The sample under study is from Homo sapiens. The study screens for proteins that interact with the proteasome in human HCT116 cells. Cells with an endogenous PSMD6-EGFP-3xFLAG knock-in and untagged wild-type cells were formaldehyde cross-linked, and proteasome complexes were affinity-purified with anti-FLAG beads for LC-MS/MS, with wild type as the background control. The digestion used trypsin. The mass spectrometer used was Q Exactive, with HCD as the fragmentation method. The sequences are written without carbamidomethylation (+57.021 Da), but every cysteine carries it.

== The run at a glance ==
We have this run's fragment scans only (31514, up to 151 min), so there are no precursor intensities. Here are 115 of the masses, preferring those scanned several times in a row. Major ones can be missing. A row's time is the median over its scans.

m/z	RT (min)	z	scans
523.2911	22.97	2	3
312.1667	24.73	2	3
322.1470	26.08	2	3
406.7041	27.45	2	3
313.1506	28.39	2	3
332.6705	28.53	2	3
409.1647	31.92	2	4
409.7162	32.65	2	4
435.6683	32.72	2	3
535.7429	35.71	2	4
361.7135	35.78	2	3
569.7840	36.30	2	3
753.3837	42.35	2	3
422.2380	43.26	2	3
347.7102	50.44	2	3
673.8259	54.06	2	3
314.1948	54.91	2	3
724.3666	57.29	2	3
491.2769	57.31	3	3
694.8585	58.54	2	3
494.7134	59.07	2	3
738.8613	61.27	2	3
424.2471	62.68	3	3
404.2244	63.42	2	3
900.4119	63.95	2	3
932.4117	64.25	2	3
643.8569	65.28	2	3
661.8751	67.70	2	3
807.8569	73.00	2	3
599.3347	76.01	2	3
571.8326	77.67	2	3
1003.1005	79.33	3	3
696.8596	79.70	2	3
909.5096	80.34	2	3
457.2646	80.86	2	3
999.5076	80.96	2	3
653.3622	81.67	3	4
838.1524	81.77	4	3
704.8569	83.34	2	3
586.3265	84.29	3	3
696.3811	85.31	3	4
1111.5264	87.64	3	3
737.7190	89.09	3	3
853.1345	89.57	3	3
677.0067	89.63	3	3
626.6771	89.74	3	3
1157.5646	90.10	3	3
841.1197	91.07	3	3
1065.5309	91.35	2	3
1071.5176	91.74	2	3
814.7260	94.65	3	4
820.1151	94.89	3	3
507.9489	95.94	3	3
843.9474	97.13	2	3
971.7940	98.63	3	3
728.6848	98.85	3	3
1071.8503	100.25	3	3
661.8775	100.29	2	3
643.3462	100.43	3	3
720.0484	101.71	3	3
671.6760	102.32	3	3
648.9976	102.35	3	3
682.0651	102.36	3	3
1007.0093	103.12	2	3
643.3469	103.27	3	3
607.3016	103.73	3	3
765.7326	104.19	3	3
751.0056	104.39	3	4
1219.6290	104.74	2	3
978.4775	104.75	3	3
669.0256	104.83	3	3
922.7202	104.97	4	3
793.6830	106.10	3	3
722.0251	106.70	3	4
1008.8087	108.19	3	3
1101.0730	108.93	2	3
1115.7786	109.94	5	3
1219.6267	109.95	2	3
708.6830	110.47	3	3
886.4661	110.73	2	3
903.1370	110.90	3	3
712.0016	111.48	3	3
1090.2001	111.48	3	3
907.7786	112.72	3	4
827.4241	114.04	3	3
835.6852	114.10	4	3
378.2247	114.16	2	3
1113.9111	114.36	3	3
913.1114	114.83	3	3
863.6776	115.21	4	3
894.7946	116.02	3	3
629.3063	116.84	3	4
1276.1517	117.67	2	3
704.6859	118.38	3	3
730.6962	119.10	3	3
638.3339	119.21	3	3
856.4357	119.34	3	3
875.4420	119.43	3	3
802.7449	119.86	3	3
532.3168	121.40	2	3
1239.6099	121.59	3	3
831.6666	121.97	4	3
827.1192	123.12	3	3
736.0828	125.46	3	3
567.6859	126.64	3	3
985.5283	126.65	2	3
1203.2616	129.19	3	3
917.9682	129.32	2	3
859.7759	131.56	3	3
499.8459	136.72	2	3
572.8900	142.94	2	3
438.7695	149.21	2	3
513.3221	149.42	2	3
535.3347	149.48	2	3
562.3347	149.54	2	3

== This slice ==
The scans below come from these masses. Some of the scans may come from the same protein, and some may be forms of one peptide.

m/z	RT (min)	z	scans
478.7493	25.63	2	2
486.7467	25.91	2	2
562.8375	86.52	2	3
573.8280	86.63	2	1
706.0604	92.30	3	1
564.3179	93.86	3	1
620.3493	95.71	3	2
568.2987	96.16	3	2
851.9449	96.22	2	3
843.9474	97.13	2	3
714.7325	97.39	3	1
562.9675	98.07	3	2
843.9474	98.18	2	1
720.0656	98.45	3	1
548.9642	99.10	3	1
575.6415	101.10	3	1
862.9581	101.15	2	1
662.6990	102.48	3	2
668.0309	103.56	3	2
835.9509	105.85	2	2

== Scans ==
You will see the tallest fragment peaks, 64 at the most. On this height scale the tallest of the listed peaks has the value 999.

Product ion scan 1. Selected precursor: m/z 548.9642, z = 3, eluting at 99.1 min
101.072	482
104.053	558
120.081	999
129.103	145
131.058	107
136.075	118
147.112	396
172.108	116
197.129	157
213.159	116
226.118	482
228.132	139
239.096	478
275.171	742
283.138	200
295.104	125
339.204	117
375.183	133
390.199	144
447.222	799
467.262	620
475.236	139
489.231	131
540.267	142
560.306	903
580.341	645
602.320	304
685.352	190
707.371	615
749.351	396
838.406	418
Best candidate: LAGPQLVQMFIGDGAK (confidence 0.99)
Protein: 26S proteasome regulatory subunit 6A (PSMC3, P17980)
Peaks accounted for:
147.11: y1
275.17: y3
390.20: y4
447.22: y5
560.31: y6
707.37: y7
838.41: y8
339.20: b4
467.26: b5
580.34: b6
129.10: y1-H2O
213.16: internal LV
226.12: internal PQ
228.13: internal VQ
283.14: internal GPQ
101.07: imm(Q)
104.05: imm(M)
120.08: imm(F)

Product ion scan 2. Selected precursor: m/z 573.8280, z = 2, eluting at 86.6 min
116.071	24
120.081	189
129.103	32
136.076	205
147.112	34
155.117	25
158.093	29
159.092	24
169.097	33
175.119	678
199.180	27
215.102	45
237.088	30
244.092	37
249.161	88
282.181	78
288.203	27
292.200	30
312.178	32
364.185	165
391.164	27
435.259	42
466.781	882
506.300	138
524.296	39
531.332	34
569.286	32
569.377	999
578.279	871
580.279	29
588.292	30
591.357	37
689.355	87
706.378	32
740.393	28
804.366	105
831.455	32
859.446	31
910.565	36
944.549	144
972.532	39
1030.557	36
Best candidate: VDILDPALLR with a sodium ion in place of a proton (+21.982 Da); the site is not settled (confidence 0.90)
Protein: 26S proteasome regulatory subunit 6A (PSMC3, P17980)
Peaks accounted for:
175.12: y1
288.20: y2
569.38: y5
706.38: y6
466.78: y8^2
524.30: y9^2
215.10: b2
578.28: b5
859.45: b8
972.53: b9
158.09: y1-NH3
689.36: y6-NH3
1030.56: y9-NH3
831.46: a8
169.10: internal PA
282.18: internal PAL
364.19: internal ILD(na)

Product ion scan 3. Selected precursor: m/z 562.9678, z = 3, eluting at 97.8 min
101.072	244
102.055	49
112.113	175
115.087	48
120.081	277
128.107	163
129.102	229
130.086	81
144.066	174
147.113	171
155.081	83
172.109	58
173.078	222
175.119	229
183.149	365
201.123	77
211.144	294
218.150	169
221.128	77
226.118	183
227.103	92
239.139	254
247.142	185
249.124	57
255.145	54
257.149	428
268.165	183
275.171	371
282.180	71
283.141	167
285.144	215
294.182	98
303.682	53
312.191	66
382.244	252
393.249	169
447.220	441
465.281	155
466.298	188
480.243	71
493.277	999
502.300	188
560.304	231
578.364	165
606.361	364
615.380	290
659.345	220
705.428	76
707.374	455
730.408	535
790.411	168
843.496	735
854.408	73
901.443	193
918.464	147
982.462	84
Relative to scan 1, this peptide measures about 42.01 Da heavier. The peaks in common include scan 1's y1, y3, y5, y6 and y7.
Best candidate: (+26)-LAGPQLVQM(ox)FIGDGAK (confidence 0.90)
Protein: 26S proteasome regulatory subunit 6A (PSMC3, P17980)
Peaks accounted for:
147.11: y1
218.15: y2
275.17: y3
447.22: y5
560.30: y6
707.37: y7
854.41: y8
982.46: y9
211.14: b2
268.17: b3
493.28: b5
606.36: b6
705.43: b7
129.10: y1-H2O
130.09: y1-NH3
201.12: y2-NH3
790.41: y8-CH4SO
918.46: y9-CH4SO
112.11: a1
183.15: a2
465.28: a5
578.36: a6
155.08: internal GP
226.12: internal PQ
283.14: internal GPQ
101.07: imm(Q)
120.08: imm(F)

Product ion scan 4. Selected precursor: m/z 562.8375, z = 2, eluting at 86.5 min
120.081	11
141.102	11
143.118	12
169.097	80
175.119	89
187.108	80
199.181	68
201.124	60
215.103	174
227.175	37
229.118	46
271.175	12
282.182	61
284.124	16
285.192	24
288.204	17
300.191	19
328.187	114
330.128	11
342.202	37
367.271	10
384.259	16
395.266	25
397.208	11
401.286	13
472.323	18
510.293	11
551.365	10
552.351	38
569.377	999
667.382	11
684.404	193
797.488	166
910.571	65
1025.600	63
Compared with scan 2, the neutral mass is about 21.98 Da lighter. Shared peaks include scan 2's b2, y1, y2 and y5. Shifted by that mass: scan 2's y6 to 684.40.
Best candidate: VDILDPALLR (confidence 0.99)
Protein: 26S proteasome regulatory subunit 6A (PSMC3, P17980)
Peaks accounted for:
175.12: y1
288.20: y2
401.29: y3
472.32: y4
569.38: y5
285.19: y5^2
684.40: y6
797.49: y7
910.57: y8
1025.60: y9
215.10: b2
328.19: b3
271.18: y2-NH3
384.26: y3-NH3
552.35: y5-NH3
667.38: y6-NH3
187.11: a2
300.19: a3
141.10: internal PA-CO
169.10: internal PA
199.18: internal IL-CO
201.12: internal DI-CO
227.18: internal IL
229.12: internal DI
282.18: internal PAL
284.12: internal DPA
342.20: internal DIL
395.27: internal PALL
397.21: internal LDPA

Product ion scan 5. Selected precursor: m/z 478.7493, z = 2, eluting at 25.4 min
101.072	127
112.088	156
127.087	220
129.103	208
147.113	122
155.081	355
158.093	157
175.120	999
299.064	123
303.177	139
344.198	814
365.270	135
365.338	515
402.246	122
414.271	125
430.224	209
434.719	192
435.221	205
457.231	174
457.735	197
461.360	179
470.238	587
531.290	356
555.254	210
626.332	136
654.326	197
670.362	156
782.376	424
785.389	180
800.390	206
Best candidate: (+26)-AGDREVQR (confidence 0.85)
Protein: 26S proteasome regulatory subunit 6A (PSMC3, P17980)
Peaks accounted for:
175.12: y1
303.18: y2
402.25: y3
531.29: y4
344.20: y5^2
430.22: y7^2
155.08: b2
555.25: b5
654.33: b6
782.38: b7
158.09: y1-NH3
670.36: y5-NH3
785.39: y6-NH3
127.09: a2
470.24: prec-NH3^2
101.07: imm(Q)
112.09: imm(R-NH3)

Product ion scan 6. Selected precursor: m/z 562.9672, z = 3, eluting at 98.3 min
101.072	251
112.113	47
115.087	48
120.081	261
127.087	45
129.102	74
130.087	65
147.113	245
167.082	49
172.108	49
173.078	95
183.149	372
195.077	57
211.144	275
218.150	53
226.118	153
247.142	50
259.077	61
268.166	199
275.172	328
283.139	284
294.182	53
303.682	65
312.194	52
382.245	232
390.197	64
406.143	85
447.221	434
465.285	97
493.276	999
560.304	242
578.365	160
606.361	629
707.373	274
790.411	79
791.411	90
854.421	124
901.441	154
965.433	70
Same precursor as scan 3. The peaks in common include that scan's b5, b6, y1, y2, y3, y5, y6 and y7.
Best candidate: (+26)-LAGPQLVQM(ox)FIGDGAK (confidence 0.90)
Protein: 26S proteasome regulatory subunit 6A (PSMC3, P17980)
Peaks accounted for:
147.11: y1
218.15: y2
275.17: y3
390.20: y4
447.22: y5
560.30: y6
707.37: y7
211.14: b2
268.17: b3
493.28: b5
606.36: b6
129.10: y1-H2O
130.09: y1-NH3
790.41: y8-CH4SO
965.43: y9-NH3
112.11: a1
183.15: a2
465.29: a5
578.37: a6
226.12: internal PQ
283.14: internal GPQ
101.07: imm(Q)
120.08: imm(F)

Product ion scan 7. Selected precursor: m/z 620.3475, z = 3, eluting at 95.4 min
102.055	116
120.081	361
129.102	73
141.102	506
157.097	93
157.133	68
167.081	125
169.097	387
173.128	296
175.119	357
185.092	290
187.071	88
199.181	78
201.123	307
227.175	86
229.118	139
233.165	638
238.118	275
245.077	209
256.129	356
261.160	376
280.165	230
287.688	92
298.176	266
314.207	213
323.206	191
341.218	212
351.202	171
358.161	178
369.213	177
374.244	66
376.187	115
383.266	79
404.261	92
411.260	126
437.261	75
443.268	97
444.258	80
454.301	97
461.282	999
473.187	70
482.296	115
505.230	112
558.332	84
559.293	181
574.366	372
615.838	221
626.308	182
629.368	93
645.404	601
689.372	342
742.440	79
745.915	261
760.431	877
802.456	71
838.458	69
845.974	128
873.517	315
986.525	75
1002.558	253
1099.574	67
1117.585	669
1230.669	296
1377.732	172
Best candidate: APSIIFIDELDAIGTKR (confidence 0.99)
Protein: 26S proteasome regulatory subunit 6A (PSMC3, P17980)
Peaks accounted for:
175.12: y1
404.26: y3
461.28: y4
574.37: y5
287.69: y5^2
645.40: y6
323.21: y6^2
760.43: y7
873.52: y8
437.26: y8^2
1002.56: y9
1117.59: y10
559.29: y10^2
1230.67: y11
615.84: y11^2
1377.73: y12
689.37: y12^2
745.92: y13^2
802.46: y14^2
845.97: y15^2
169.10: b2
256.13: b3
369.21: b4
482.30: b5
629.37: b6
986.53: b9
443.27: y4-H2O
444.26: y4-NH3
1099.57: y10-H2O
238.12: b3-H2O
351.20: b4-H2O
141.10: a2
341.22: a4
454.30: a5
157.10: internal PS-CO
167.08: internal PS-H2O
173.13: internal SI-CO
185.09: internal PS
187.07: internal DA
199.18: internal II-CO
201.12: internal SI
227.18: internal II
229.12: internal ID
233.17: internal IF-CO
245.08: internal DE
261.16: internal IF
280.17: internal PSI-H2O
298.18: internal PSI
314.21: internal SII
358.16: internal IDE
374.24: internal IIF
376.19: internal FID
411.26: internal PSII
473.19: internal DELD
505.23: internal FIDE
558.33: internal PSIIF
102.06: imm(E)
120.08: imm(F)

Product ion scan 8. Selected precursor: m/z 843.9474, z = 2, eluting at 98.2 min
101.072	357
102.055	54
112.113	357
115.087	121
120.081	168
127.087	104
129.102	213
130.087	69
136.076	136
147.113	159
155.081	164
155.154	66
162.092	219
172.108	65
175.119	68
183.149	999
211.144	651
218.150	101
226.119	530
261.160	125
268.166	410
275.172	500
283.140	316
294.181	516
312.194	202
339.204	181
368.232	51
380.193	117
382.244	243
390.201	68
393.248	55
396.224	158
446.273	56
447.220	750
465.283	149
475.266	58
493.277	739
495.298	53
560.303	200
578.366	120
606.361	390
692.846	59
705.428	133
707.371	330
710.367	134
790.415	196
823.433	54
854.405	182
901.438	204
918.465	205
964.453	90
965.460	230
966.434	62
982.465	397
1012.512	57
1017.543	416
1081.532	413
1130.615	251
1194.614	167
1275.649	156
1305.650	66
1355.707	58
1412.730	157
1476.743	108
The same neutral mass as scan 6, in a different charge state and at about the same time. The peaks in common include scan 6's b6, y1, y2, y3, y4, y5, y6 and y7.
Best candidate: (+26)-LAGPQLVQM(ox)FIGDGAK (confidence 0.90)
Protein: 26S proteasome regulatory subunit 6A (PSMC3, P17980)
Peaks accounted for:
147.11: y1
218.15: y2
275.17: y3
390.20: y4
447.22: y5
560.30: y6
707.37: y7
854.41: y8
982.47: y9
1081.53: y10
1194.61: y11
710.37: y13^2
1476.74: y14
211.14: b2
268.17: b3
493.28: b5
606.36: b6
705.43: b7
1412.73: b13
129.10: y1-H2O
130.09: y1-NH3
918.47: y9-CH4SO
964.45: y9-H2O
1130.62: y11-CH4SO
1305.65: y12-NH3
475.27: b5-H2O
112.11: a1
183.15: a2
465.28: a5
578.37: a6
127.09: internal GP-CO
155.08: internal GP
226.12: internal PQ
261.16: internal FI
283.14: internal GPQ
339.20: internal PQL
396.22: internal GPQL
101.07: imm(Q)
120.08: imm(F)

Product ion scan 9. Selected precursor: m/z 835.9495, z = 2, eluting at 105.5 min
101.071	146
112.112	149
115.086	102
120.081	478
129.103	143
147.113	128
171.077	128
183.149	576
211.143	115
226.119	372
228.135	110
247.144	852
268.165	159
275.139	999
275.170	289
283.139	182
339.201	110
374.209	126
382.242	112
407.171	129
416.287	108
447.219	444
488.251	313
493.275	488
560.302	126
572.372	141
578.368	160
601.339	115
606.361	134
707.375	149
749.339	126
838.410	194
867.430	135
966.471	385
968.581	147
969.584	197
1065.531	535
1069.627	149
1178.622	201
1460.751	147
Relative to scan 6, this peptide measures about 16.00 Da lighter. Recurring here: that scan's b3, b5, b6, y1, y3, y5, y6 and y7.
Best candidate: (+26)-LAGPQLVQMFIGDGAK (confidence 0.85)
Protein: 26S proteasome regulatory subunit 6A (PSMC3, P17980)
Peaks accounted for:
147.11: y1
275.17: y3
447.22: y5
560.30: y6
707.38: y7
838.41: y8
966.47: y9
1065.53: y10
1178.62: y11
1460.75: y14
211.14: b2
268.17: b3
493.28: b5
606.36: b6
129.10: y1-H2O
112.11: a1
183.15: a2
578.37: a6
226.12: internal PQ
228.14: internal VQ
283.14: internal GPQ
339.20: internal PQL
407.17: internal QMF
101.07: imm(Q)
120.08: imm(F)

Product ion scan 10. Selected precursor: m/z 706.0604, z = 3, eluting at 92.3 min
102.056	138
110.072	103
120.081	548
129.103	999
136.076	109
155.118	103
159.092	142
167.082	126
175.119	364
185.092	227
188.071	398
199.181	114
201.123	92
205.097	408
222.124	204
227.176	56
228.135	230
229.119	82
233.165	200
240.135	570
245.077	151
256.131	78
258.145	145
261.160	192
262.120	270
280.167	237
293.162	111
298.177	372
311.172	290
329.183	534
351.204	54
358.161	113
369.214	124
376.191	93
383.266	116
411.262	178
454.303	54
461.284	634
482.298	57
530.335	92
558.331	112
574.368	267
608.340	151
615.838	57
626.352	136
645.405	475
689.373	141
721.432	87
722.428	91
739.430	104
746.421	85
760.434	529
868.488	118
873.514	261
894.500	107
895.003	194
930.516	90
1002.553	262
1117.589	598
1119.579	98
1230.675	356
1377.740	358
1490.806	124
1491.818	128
Relative to scan 7, this peptide measures about 257.14 Da heavier. The peaks in common include that scan's y7, y8, y9, y10, y11, y11^2, y12 and y12^2. Moved by the same mass: that scan's b4 to 626.35 (b6 here), b5 to 739.43 (b7 here).
Best candidate: EKAPSIIFIDELDAIGTKR (confidence 0.99)
Protein: 26S proteasome regulatory subunit 6A (PSMC3, P17980)
Peaks accounted for:
175.12: y1
461.28: y4
574.37: y5
645.41: y6
760.43: y7
873.51: y8
1002.55: y9
1117.59: y10
1230.68: y11
615.84: y11^2
1377.74: y12
689.37: y12^2
894.50: y16^2
258.15: b2
329.18: b3
626.35: b6
739.43: b7
240.14: b2-H2O
311.17: b3-H2O
608.34: b6-H2O
721.43: b7-H2O
868.49: b8-H2O
102.06: a1
167.08: internal PS-H2O
185.09: internal PS
199.18: internal II-CO
201.12: internal SI
227.18: internal II
229.12: internal ID
233.17: internal IF-CO
245.08: internal DE
256.13: internal APS
261.16: internal IF
280.17: internal PSI-H2O
298.18: internal PSI
358.16: internal IDE
369.21: internal APSI
376.19: internal FID
411.26: internal PSII
558.33: internal PSIIF
120.08: imm(F)
895.00: y16^2 isotope

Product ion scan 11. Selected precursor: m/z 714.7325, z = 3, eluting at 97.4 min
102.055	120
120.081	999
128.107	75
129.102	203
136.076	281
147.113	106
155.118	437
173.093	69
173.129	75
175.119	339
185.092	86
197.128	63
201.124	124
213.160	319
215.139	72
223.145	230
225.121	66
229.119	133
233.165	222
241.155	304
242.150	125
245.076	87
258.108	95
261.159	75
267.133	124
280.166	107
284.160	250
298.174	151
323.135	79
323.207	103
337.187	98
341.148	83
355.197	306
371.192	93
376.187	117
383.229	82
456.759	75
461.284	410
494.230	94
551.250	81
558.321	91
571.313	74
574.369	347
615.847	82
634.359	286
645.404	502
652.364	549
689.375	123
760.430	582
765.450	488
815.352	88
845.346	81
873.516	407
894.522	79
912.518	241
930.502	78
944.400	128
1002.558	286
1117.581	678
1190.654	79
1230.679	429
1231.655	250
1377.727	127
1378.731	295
Compared with scan 10, the neutral mass is about 26.02 Da heavier. Shared peaks include scan 10's y6, y7, y8, y9, y10, y11, y12 and y12^2. Shifted by that mass: that scan's b2 to 284.16, b3 to 355.20, b6 to 652.36, b7 to 765.45.
Best candidate: (+26)-EKAPSIIFIDELDAIGTKR (confidence 0.85)
Protein: 26S proteasome regulatory subunit 6A (PSMC3, P17980)
Peaks accounted for:
175.12: y1
461.28: y4
574.37: y5
645.40: y6
323.21: y6^2
760.43: y7
873.52: y8
1002.56: y9
1117.58: y10
1230.68: y11
1377.73: y12
689.38: y12^2
284.16: b2
355.20: b3
652.36: b6
765.45: b7
383.23: b7^2
912.52: b8
456.76: b8^2
267.13: b2-NH3
337.19: b3-H2O
634.36: b6-H2O
173.13: internal SI-CO
185.09: internal PS
201.12: internal SI
229.12: internal ID
233.17: internal IF-CO
242.15: internal AIG
245.08: internal DE
261.16: internal IF
280.17: internal PSI-H2O
298.17: internal PSI
376.19: internal FID
102.06: imm(E)
120.08: imm(F)

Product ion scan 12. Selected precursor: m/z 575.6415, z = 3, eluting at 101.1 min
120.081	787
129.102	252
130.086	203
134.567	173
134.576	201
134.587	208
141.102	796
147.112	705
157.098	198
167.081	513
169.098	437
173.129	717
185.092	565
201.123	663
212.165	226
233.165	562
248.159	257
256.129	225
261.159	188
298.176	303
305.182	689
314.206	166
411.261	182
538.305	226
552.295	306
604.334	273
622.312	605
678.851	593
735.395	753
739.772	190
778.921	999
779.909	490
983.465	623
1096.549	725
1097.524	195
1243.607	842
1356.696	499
Against scan 7, this peptide measures about 134.12 Da lighter. The peaks in common include that scan's b2 and b3. Shifted by that mass, divided by the ion's charge: that scan's y10 to 983.47 (y9 here), y11 to 1096.55 (y10 here), y12 to 1243.61 (y11 here), y12^2 to 622.31 (y11^2 here), y13^2 to 678.85 (y12^2 here).
Best candidate: APSIIFIDELDAIGTK, carrying a sodium ion in place of a proton (+21.982 Da) at an undetermined site (confidence 0.90)
Protein: 26S proteasome regulatory subunit 6A (PSMC3, P17980)
Peaks accounted for:
147.11: y1
248.16: y2
305.18: y3
604.33: y6
983.47: y9
1096.55: y10
1243.61: y11
622.31: y11^2
1356.70: y12
678.85: y12^2
735.40: y13^2
778.92: y14^2
169.10: b2
256.13: b3
129.10: y1-H2O
130.09: y1-NH3
201.12: y4-NH3^2
141.10: a2
157.10: internal PS-CO
167.08: internal PS-H2O
185.09: internal PS
233.17: internal IF-CO
261.16: internal IF
298.18: internal PSI
314.21: internal SII
411.26: internal PSII
120.08: imm(F)

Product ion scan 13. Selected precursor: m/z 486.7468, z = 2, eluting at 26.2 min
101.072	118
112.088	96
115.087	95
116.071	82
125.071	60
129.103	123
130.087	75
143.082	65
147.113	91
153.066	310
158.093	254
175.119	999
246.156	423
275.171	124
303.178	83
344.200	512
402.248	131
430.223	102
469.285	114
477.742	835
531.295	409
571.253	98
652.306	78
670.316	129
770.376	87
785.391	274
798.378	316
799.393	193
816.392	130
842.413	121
Against scan 5, this peptide measures about 16.00 Da heavier. Recurring here: scan 5's y1, y2, y3, y4, y5^2 and y7^2. Shifted by that mass: that scan's b5 to 571.25, b6 to 670.32, b7 to 798.38.
Best candidate: (ac)-AGDREVQR (confidence 0.85)
Protein: 26S proteasome regulatory subunit 6A (PSMC3, P17980)
Peaks accounted for:
175.12: y1
303.18: y2
402.25: y3
531.30: y4
344.20: y5^2
430.22: y7^2
571.25: b5
670.32: b6
798.38: b7
158.09: y1-NH3
785.39: y6-NH3
842.41: y7-NH3
153.07: b2-H2O
652.31: b6-H2O
143.08: a2
477.74: prec-H2O^2
101.07: imm(Q)
112.09: imm(R-NH3)

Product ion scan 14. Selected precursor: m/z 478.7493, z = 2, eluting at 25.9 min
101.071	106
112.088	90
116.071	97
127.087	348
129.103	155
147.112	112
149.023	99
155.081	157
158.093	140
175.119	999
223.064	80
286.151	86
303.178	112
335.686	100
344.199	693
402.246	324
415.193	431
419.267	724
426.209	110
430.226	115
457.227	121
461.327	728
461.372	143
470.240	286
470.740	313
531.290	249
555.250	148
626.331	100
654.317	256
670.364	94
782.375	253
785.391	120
The same precursor as scan 5. Recurring here: scan 5's b6, b7, y1, y2, y3, y4, y5^2 and y7^2.
Best candidate: (+26)-AGDREVQR (confidence 0.85)
Protein: 26S proteasome regulatory subunit 6A (PSMC3, P17980)
Peaks accounted for:
175.12: y1
303.18: y2
402.25: y3
531.29: y4
344.20: y5^2
430.23: y7^2
155.08: b2
426.21: b4
555.25: b5
654.32: b6
782.38: b7
158.09: y1-NH3
286.15: y2-NH3
670.36: y5-NH3
335.69: y5-NH3^2
785.39: y6-NH3
127.09: a2
470.24: prec-NH3^2
101.07: imm(Q)
112.09: imm(R-NH3)
470.74: prec-NH3^2 isotope

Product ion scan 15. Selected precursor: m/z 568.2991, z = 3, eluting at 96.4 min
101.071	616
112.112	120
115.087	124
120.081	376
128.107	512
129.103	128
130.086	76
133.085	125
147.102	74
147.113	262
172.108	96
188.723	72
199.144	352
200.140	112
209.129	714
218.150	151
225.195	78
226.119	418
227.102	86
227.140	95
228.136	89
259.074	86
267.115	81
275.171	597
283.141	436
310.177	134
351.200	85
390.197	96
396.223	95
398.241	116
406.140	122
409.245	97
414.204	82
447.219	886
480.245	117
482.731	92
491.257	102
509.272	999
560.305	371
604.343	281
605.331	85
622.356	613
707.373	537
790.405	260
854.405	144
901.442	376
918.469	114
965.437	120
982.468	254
Compared with scan 3, the neutral mass is about 15.99 Da heavier. The peaks in common include scan 3's y1, y2, y3, y5, y6, y7, y8 and y9. Shifted by that mass: scan 3's b2 to 227.14, b5 to 509.27, b6 to 622.36.
Best candidate: (ac)-LAGPQLVQM(ox)FIGDGAK (confidence 0.80)
Protein: 26S proteasome regulatory subunit 6A (PSMC3, P17980), if the peptide is right
Peaks accounted for:
147.11: y1
218.15: y2
275.17: y3
390.20: y4
447.22: y5
560.31: y6
707.37: y7
854.41: y8
982.47: y9
227.14: b2
509.27: b5
622.36: b6
129.10: y1-H2O
130.09: y1-NH3
200.14: y2-H2O
790.41: y8-CH4SO
918.47: y9-CH4SO
965.44: y9-NH3
482.73: y9-H2O^2
209.13: b2-H2O
491.26: b5-H2O
604.34: b6-H2O
605.33: b6-NH3
128.11: a1
199.14: a2
226.12: internal PQ
228.14: internal VQ
283.14: internal GPQ
396.22: internal GPQL
101.07: imm(Q)
120.08: imm(F)

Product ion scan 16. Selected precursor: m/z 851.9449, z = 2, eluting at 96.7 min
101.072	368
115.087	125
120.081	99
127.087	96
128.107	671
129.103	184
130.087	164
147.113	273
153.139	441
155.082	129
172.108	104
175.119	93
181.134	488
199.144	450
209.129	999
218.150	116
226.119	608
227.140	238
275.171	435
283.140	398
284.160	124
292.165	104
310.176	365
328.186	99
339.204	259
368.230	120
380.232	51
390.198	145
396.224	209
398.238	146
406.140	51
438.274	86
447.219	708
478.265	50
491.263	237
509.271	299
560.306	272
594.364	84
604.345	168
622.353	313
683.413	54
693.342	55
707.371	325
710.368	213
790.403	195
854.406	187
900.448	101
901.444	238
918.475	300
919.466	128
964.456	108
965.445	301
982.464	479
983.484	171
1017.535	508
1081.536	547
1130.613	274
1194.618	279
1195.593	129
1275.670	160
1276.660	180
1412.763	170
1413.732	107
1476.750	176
Compared with scan 3, the neutral mass is about 15.99 Da heavier. Recurring here: scan 3's y1, y2, y3, y5, y6, y7, y8 and y9. Shifted by that mass: that scan's b2 to 227.14, b3 to 284.16, b5 to 509.27, b6 to 622.35.
Best candidate: (ac)-LAGPQLVQM(ox)FIGDGAK (confidence 0.65)
Protein: 26S proteasome regulatory subunit 6A (PSMC3, P17980), if the peptide is right
Peaks accounted for:
147.11: y1
218.15: y2
275.17: y3
390.20: y4
447.22: y5
560.31: y6
707.37: y7
854.41: y8
982.46: y9
1081.54: y10
1194.62: y11
710.37: y13^2
1476.75: y14
227.14: b2
284.16: b3
509.27: b5
622.35: b6
129.10: y1-H2O
130.09: y1-NH3
964.46: y9-H2O
965.45: y9-NH3
1017.54: y10-CH4SO
1130.61: y11-CH4SO
209.13: b2-H2O
491.26: b5-H2O
604.35: b6-H2O
128.11: a1
199.14: a2
594.36: a6
127.09: internal GP-CO
155.08: internal GP
226.12: internal PQ
283.14: internal GPQ
339.20: internal PQL
396.22: internal GPQL
438.27: internal PQLV
101.07: imm(Q)
120.08: imm(F)

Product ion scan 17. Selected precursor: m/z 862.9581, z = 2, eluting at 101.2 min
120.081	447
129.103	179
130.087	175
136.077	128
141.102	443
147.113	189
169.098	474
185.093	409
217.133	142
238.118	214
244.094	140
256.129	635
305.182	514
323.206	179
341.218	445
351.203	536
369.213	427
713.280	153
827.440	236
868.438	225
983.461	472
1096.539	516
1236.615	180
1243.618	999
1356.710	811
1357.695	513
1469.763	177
Same neutral mass as scan 12, at another charge and at about the same time. A modification may sit on another residue here, which would move the fragments between the two sites. The peaks in common include scan 12's b2, b3, y1, y3, y9, y10, y11 and y12.
Best candidate: APSIIFIDELDAIGTK with a sodium ion in place of a proton (+21.982 Da) (unlocalised) (confidence 0.90)
Protein: 26S proteasome regulatory subunit 6A (PSMC3, P17980)
Peaks accounted for:
147.11: y1
305.18: y3
868.44: y8
983.46: y9
1096.54: y10
1243.62: y11
1356.71: y12
827.44: y15^2
169.10: b2
256.13: b3
369.21: b4
1236.62: b11
129.10: y1-H2O
130.09: y1-NH3
238.12: b3-H2O
351.20: b4-H2O
141.10: a2
341.22: a4
185.09: internal PS
120.08: imm(F)

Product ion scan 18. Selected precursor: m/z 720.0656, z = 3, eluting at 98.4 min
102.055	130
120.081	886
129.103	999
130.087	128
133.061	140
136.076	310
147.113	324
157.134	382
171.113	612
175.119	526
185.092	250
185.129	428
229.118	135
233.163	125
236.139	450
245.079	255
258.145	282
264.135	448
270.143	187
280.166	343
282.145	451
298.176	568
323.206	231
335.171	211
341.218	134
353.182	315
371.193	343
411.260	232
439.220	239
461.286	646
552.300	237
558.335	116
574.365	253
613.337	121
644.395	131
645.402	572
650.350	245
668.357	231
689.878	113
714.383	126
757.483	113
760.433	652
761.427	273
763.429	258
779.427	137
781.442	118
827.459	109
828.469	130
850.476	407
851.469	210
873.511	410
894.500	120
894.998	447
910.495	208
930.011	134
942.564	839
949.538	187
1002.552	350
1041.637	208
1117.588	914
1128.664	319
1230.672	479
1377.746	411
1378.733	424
Against scan 10, this peptide measures about 42.02 Da heavier. Shared peaks include that scan's y6, y7, y8, y9, y10, y11, y12 and y16^2. Shifted by that mass: scan 10's b3 to 371.19, b6 to 668.36, b7 to 781.44.
Best candidate: (ac)-EKAPSIIFIDELDAIGTKR (confidence 0.80)
Protein: 26S proteasome regulatory subunit 6A (PSMC3, P17980), if the peptide is right
Peaks accounted for:
175.12: y1
461.29: y4
574.37: y5
645.40: y6
323.21: y6^2
760.43: y7
873.51: y8
1002.55: y9
1117.59: y10
1230.67: y11
1377.75: y12
894.50: y16^2
930.01: y17^2
371.19: b3
668.36: b6
781.44: b7
282.15: b2-H2O
353.18: b3-H2O
650.35: b6-H2O
763.43: b7-H2O
910.50: b8-H2O
714.38: prec-NH3^3
157.13: internal AI-CO
171.11: internal IG
185.09: internal PS
185.13: internal AI
229.12: internal ID
245.08: internal DE
280.17: internal PSI-H2O
298.18: internal PSI
411.26: internal PSII
102.06: imm(E)
120.08: imm(F)

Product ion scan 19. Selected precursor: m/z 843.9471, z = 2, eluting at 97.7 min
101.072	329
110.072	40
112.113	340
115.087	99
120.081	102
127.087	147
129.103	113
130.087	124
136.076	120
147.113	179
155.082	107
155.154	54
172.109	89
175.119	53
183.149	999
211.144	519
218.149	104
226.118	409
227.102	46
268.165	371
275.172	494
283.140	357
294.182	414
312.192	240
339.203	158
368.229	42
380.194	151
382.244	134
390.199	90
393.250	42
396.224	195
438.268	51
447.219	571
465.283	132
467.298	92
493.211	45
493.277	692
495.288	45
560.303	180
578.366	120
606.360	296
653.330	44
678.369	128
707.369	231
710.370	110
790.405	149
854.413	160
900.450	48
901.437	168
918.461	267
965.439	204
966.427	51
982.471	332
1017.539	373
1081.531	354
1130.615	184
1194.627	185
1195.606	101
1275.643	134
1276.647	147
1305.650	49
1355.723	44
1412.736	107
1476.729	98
Same neutral mass as scan 6, in a different charge state. Recurring here: that scan's b6, y1, y2, y3, y4, y5, y6 and y7.
Best candidate: (+26)-LAGPQLVQM(ox)FIGDGAK (confidence 0.90)
Protein: 26S proteasome regulatory subunit 6A (PSMC3, P17980)
Peaks accounted for:
147.11: y1
218.15: y2
275.17: y3
390.20: y4
447.22: y5
560.30: y6
707.37: y7
854.41: y8
982.47: y9
1081.53: y10
1194.63: y11
710.37: y13^2
1476.73: y14
211.14: b2
268.17: b3
493.28: b5
606.36: b6
1412.74: b13
129.10: y1-H2O
130.09: y1-NH3
790.41: y8-CH4SO
965.44: y9-NH3
1017.54: y10-CH4SO
1130.62: y11-CH4SO
1305.65: y12-NH3
653.33: y12-NH3^2
678.37: y13-CH4SO^2
112.11: a1
183.15: a2
465.28: a5
578.37: a6
127.09: internal GP-CO
155.08: internal GP
226.12: internal PQ
283.14: internal GPQ
339.20: internal PQL
396.22: internal GPQL
101.07: imm(Q)
120.08: imm(F)

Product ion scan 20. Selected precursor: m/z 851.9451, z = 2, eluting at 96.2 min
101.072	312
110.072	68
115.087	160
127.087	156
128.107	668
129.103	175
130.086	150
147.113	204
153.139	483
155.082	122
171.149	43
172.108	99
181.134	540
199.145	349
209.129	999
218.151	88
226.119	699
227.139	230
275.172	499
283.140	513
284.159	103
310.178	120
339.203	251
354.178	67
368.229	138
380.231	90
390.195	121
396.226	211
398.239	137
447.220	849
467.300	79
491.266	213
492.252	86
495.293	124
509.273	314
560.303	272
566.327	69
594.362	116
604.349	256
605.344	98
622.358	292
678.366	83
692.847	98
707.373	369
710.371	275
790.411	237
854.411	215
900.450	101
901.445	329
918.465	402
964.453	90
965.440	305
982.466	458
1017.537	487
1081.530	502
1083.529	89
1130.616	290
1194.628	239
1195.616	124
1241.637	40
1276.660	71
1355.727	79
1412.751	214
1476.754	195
Best candidate: (ac)-LAGPQLVQM(ox)FIGDGAK (confidence 0.50)
Protein: 26S proteasome regulatory subunit 6A (PSMC3, P17980), if the peptide is right
Peaks accounted for:
147.11: y1
218.15: y2
275.17: y3
390.20: y4
447.22: y5
560.30: y6
707.37: y7
854.41: y8
982.47: y9
1081.53: y10
1194.63: y11
710.37: y13^2
1476.75: y14
227.14: b2
284.16: b3
509.27: b5
622.36: b6
129.10: y1-H2O
130.09: y1-NH3
790.41: y8-CH4SO
918.47: y9-CH4SO
964.45: y9-H2O
965.44: y9-NH3
1017.54: y10-CH4SO
1130.62: y11-CH4SO
1355.73: y13-CH4SO
678.37: y13-CH4SO^2
1412.75: y14-CH4SO
209.13: b2-H2O
491.27: b5-H2O
604.35: b6-H2O
128.11: a1
199.15: a2
594.36: a6
127.09: internal GP-CO
155.08: internal GP
226.12: internal PQ
283.14: internal GPQ
339.20: internal PQL
354.18: internal AGPQ
396.23: internal GPQL
566.33: internal PQLVQ
101.07: imm(Q)

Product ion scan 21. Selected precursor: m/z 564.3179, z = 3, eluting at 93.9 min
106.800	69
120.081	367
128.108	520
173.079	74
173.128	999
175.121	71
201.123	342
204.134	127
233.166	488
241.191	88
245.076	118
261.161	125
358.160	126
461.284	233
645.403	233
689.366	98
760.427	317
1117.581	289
Relative to scan 7, the neutral mass is about 168.09 Da lighter. Shared peaks include that scan's y1, y6, y7 and y12^2. Moved by the same mass: scan 7's b4 to 201.12 (b2 here), b6 to 461.28 (b4 here).
Best candidate: SIIFIDELDAIGTKR (confidence 0.99)
Protein: 26S proteasome regulatory subunit 6A (PSMC3, P17980)
Peaks accounted for:
175.12: y1
645.40: y6
760.43: y7
689.37: y12^2
201.12: b2
461.28: b4
1117.58: b10
173.13: a2
233.17: internal IF-CO
245.08: internal DE
261.16: internal IF
358.16: internal IDE
120.08: imm(F)

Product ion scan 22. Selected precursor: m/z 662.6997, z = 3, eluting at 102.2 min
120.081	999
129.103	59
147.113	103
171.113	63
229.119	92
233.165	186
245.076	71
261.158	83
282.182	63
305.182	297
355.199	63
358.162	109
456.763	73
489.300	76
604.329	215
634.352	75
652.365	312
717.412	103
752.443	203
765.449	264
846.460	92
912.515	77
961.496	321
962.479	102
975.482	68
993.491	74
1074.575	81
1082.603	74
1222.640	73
Relative to scan 11, this peptide measures about 156.10 Da lighter. Recurring here: scan 11's b3, b6, b7, b8 and b8^2. Moved by the same mass: scan 11's y4 to 305.18 (y3 here), y6 to 489.30 (y5 here), y7 to 604.33 (y6 here), y8 to 717.41 (y7 here), y9 to 846.46 (y8 here).
Best candidate: (+26)-EKAPSIIFIDELDAIGTK (confidence 0.85)
Protein: 26S proteasome regulatory subunit 6A (PSMC3, P17980)
Peaks accounted for:
147.11: y1
305.18: y3
489.30: y5
604.33: y6
717.41: y7
846.46: y8
961.50: y9
1074.58: y10
355.20: b3
652.37: b6
765.45: b7
912.52: b8
456.76: b8^2
129.10: y1-H2O
634.35: b6-H2O
171.11: internal IG
229.12: internal ID
233.17: internal IF-CO
245.08: internal DE
261.16: internal IF
358.16: internal IDE
120.08: imm(F)

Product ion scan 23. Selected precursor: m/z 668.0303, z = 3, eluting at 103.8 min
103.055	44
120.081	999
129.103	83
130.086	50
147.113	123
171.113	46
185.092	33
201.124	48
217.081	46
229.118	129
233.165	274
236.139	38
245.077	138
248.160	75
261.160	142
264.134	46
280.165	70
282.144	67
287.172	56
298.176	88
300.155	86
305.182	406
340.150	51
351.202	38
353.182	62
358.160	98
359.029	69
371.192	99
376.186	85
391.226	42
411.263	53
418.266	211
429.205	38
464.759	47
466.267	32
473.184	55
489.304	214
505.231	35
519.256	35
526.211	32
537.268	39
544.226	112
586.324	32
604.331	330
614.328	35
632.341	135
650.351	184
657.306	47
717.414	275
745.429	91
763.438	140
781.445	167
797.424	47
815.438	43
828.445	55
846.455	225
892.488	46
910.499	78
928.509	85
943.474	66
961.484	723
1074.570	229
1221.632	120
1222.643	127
Best candidate: (ac)-EKAPSIIFIDELDAIGTK (confidence 0.45); EK(ac)APSIIFIDELDAIGTK (confidence 0.30)
Protein: 26S proteasome regulatory subunit 6A (PSMC3, P17980), if the peptide is right
Peaks accounted for under the best match:
147.11: y1
248.16: y2
305.18: y3
418.27: y4
489.30: y5
604.33: y6
717.41: y7
846.46: y8
961.48: y9
1074.57: y10
1221.63: y11
300.16: b2
371.19: b3
781.45: b7
391.23: b7^2
928.51: b8
464.76: b8^2
129.10: y1-H2O
130.09: y1-NH3
287.17: y3-H2O
201.12: y4-NH3^2
586.32: y6-H2O
828.45: y8-H2O
943.47: y9-H2O
282.14: b2-H2O
353.18: b3-H2O
537.27: b5-H2O
650.35: b6-H2O
763.44: b7-H2O
910.50: b8-H2O
171.11: internal IG
185.09: internal PS
217.08: internal DE-CO
229.12: internal ID
233.17: internal IF-CO
245.08: internal DE
261.16: internal IF
280.17: internal PSI-H2O
298.18: internal PSI
340.15: internal IDE-H2O
358.16: internal IDE
376.19: internal FID
411.26: internal PSII
505.23: internal FIDE
120.08: imm(F)
1222.64: y11 isotope

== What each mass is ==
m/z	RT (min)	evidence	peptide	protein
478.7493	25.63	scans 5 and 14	(+26)-AGDREVQR	PSMC3
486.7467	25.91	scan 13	(ac)-AGDREVQR	PSMC3
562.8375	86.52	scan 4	VDILDPALLR	PSMC3
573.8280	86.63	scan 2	VDILDPALLR and a sodium ion in place of a proton (+21.982 Da), position not fixed by the fragments	PSMC3
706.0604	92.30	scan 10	EKAPSIIFIDELDAIGTKR	PSMC3
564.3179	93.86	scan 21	SIIFIDELDAIGTKR	PSMC3
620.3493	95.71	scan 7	APSIIFIDELDAIGTKR	PSMC3
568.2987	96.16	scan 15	(ac)-LAGPQLVQM(ox)FIGDGAK (uncertain)	PSMC3, if the peptide is right
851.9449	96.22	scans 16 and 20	(ac)-LAGPQLVQM(ox)FIGDGAK (uncertain)	PSMC3, if the peptide is right
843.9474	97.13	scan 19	(+26)-LAGPQLVQM(ox)FIGDGAK	PSMC3
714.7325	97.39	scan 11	(+26)-EKAPSIIFIDELDAIGTKR	PSMC3
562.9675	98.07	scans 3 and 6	(+26)-LAGPQLVQM(ox)FIGDGAK	PSMC3
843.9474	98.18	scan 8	(+26)-LAGPQLVQM(ox)FIGDGAK	PSMC3
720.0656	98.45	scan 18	(ac)-EKAPSIIFIDELDAIGTKR (uncertain)	PSMC3, if the peptide is right
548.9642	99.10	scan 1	LAGPQLVQMFIGDGAK	PSMC3
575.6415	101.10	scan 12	APSIIFIDELDAIGTK with a sodium ion in place of a proton (+21.982 Da); the site is not settled	PSMC3
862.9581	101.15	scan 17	APSIIFIDELDAIGTK + a sodium ion in place of a proton (+21.982 Da) (site open)	PSMC3
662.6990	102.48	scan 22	(+26)-EKAPSIIFIDELDAIGTK	PSMC3
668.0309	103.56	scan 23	(ac)-EKAPSIIFIDELDAIGTK (only a guess)	PSMC3, if the peptide is right
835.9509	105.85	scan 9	(+26)-LAGPQLVQMFIGDGAK	PSMC3

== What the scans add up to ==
- Scans 1, 2, 3, 4, 5, 6, 7, 8, 9, 10, 11, 12, 13, 14, 17, 19, 21 and 22: 8 peptides of 26S proteasome regulatory subunit 6A (PSMC3, P17980). These scans cover residues 251-266, 277-295, 301-308 and 335-344 of its 439 residues. Scans 15, 16, 18, 20 and 23 may belong here too.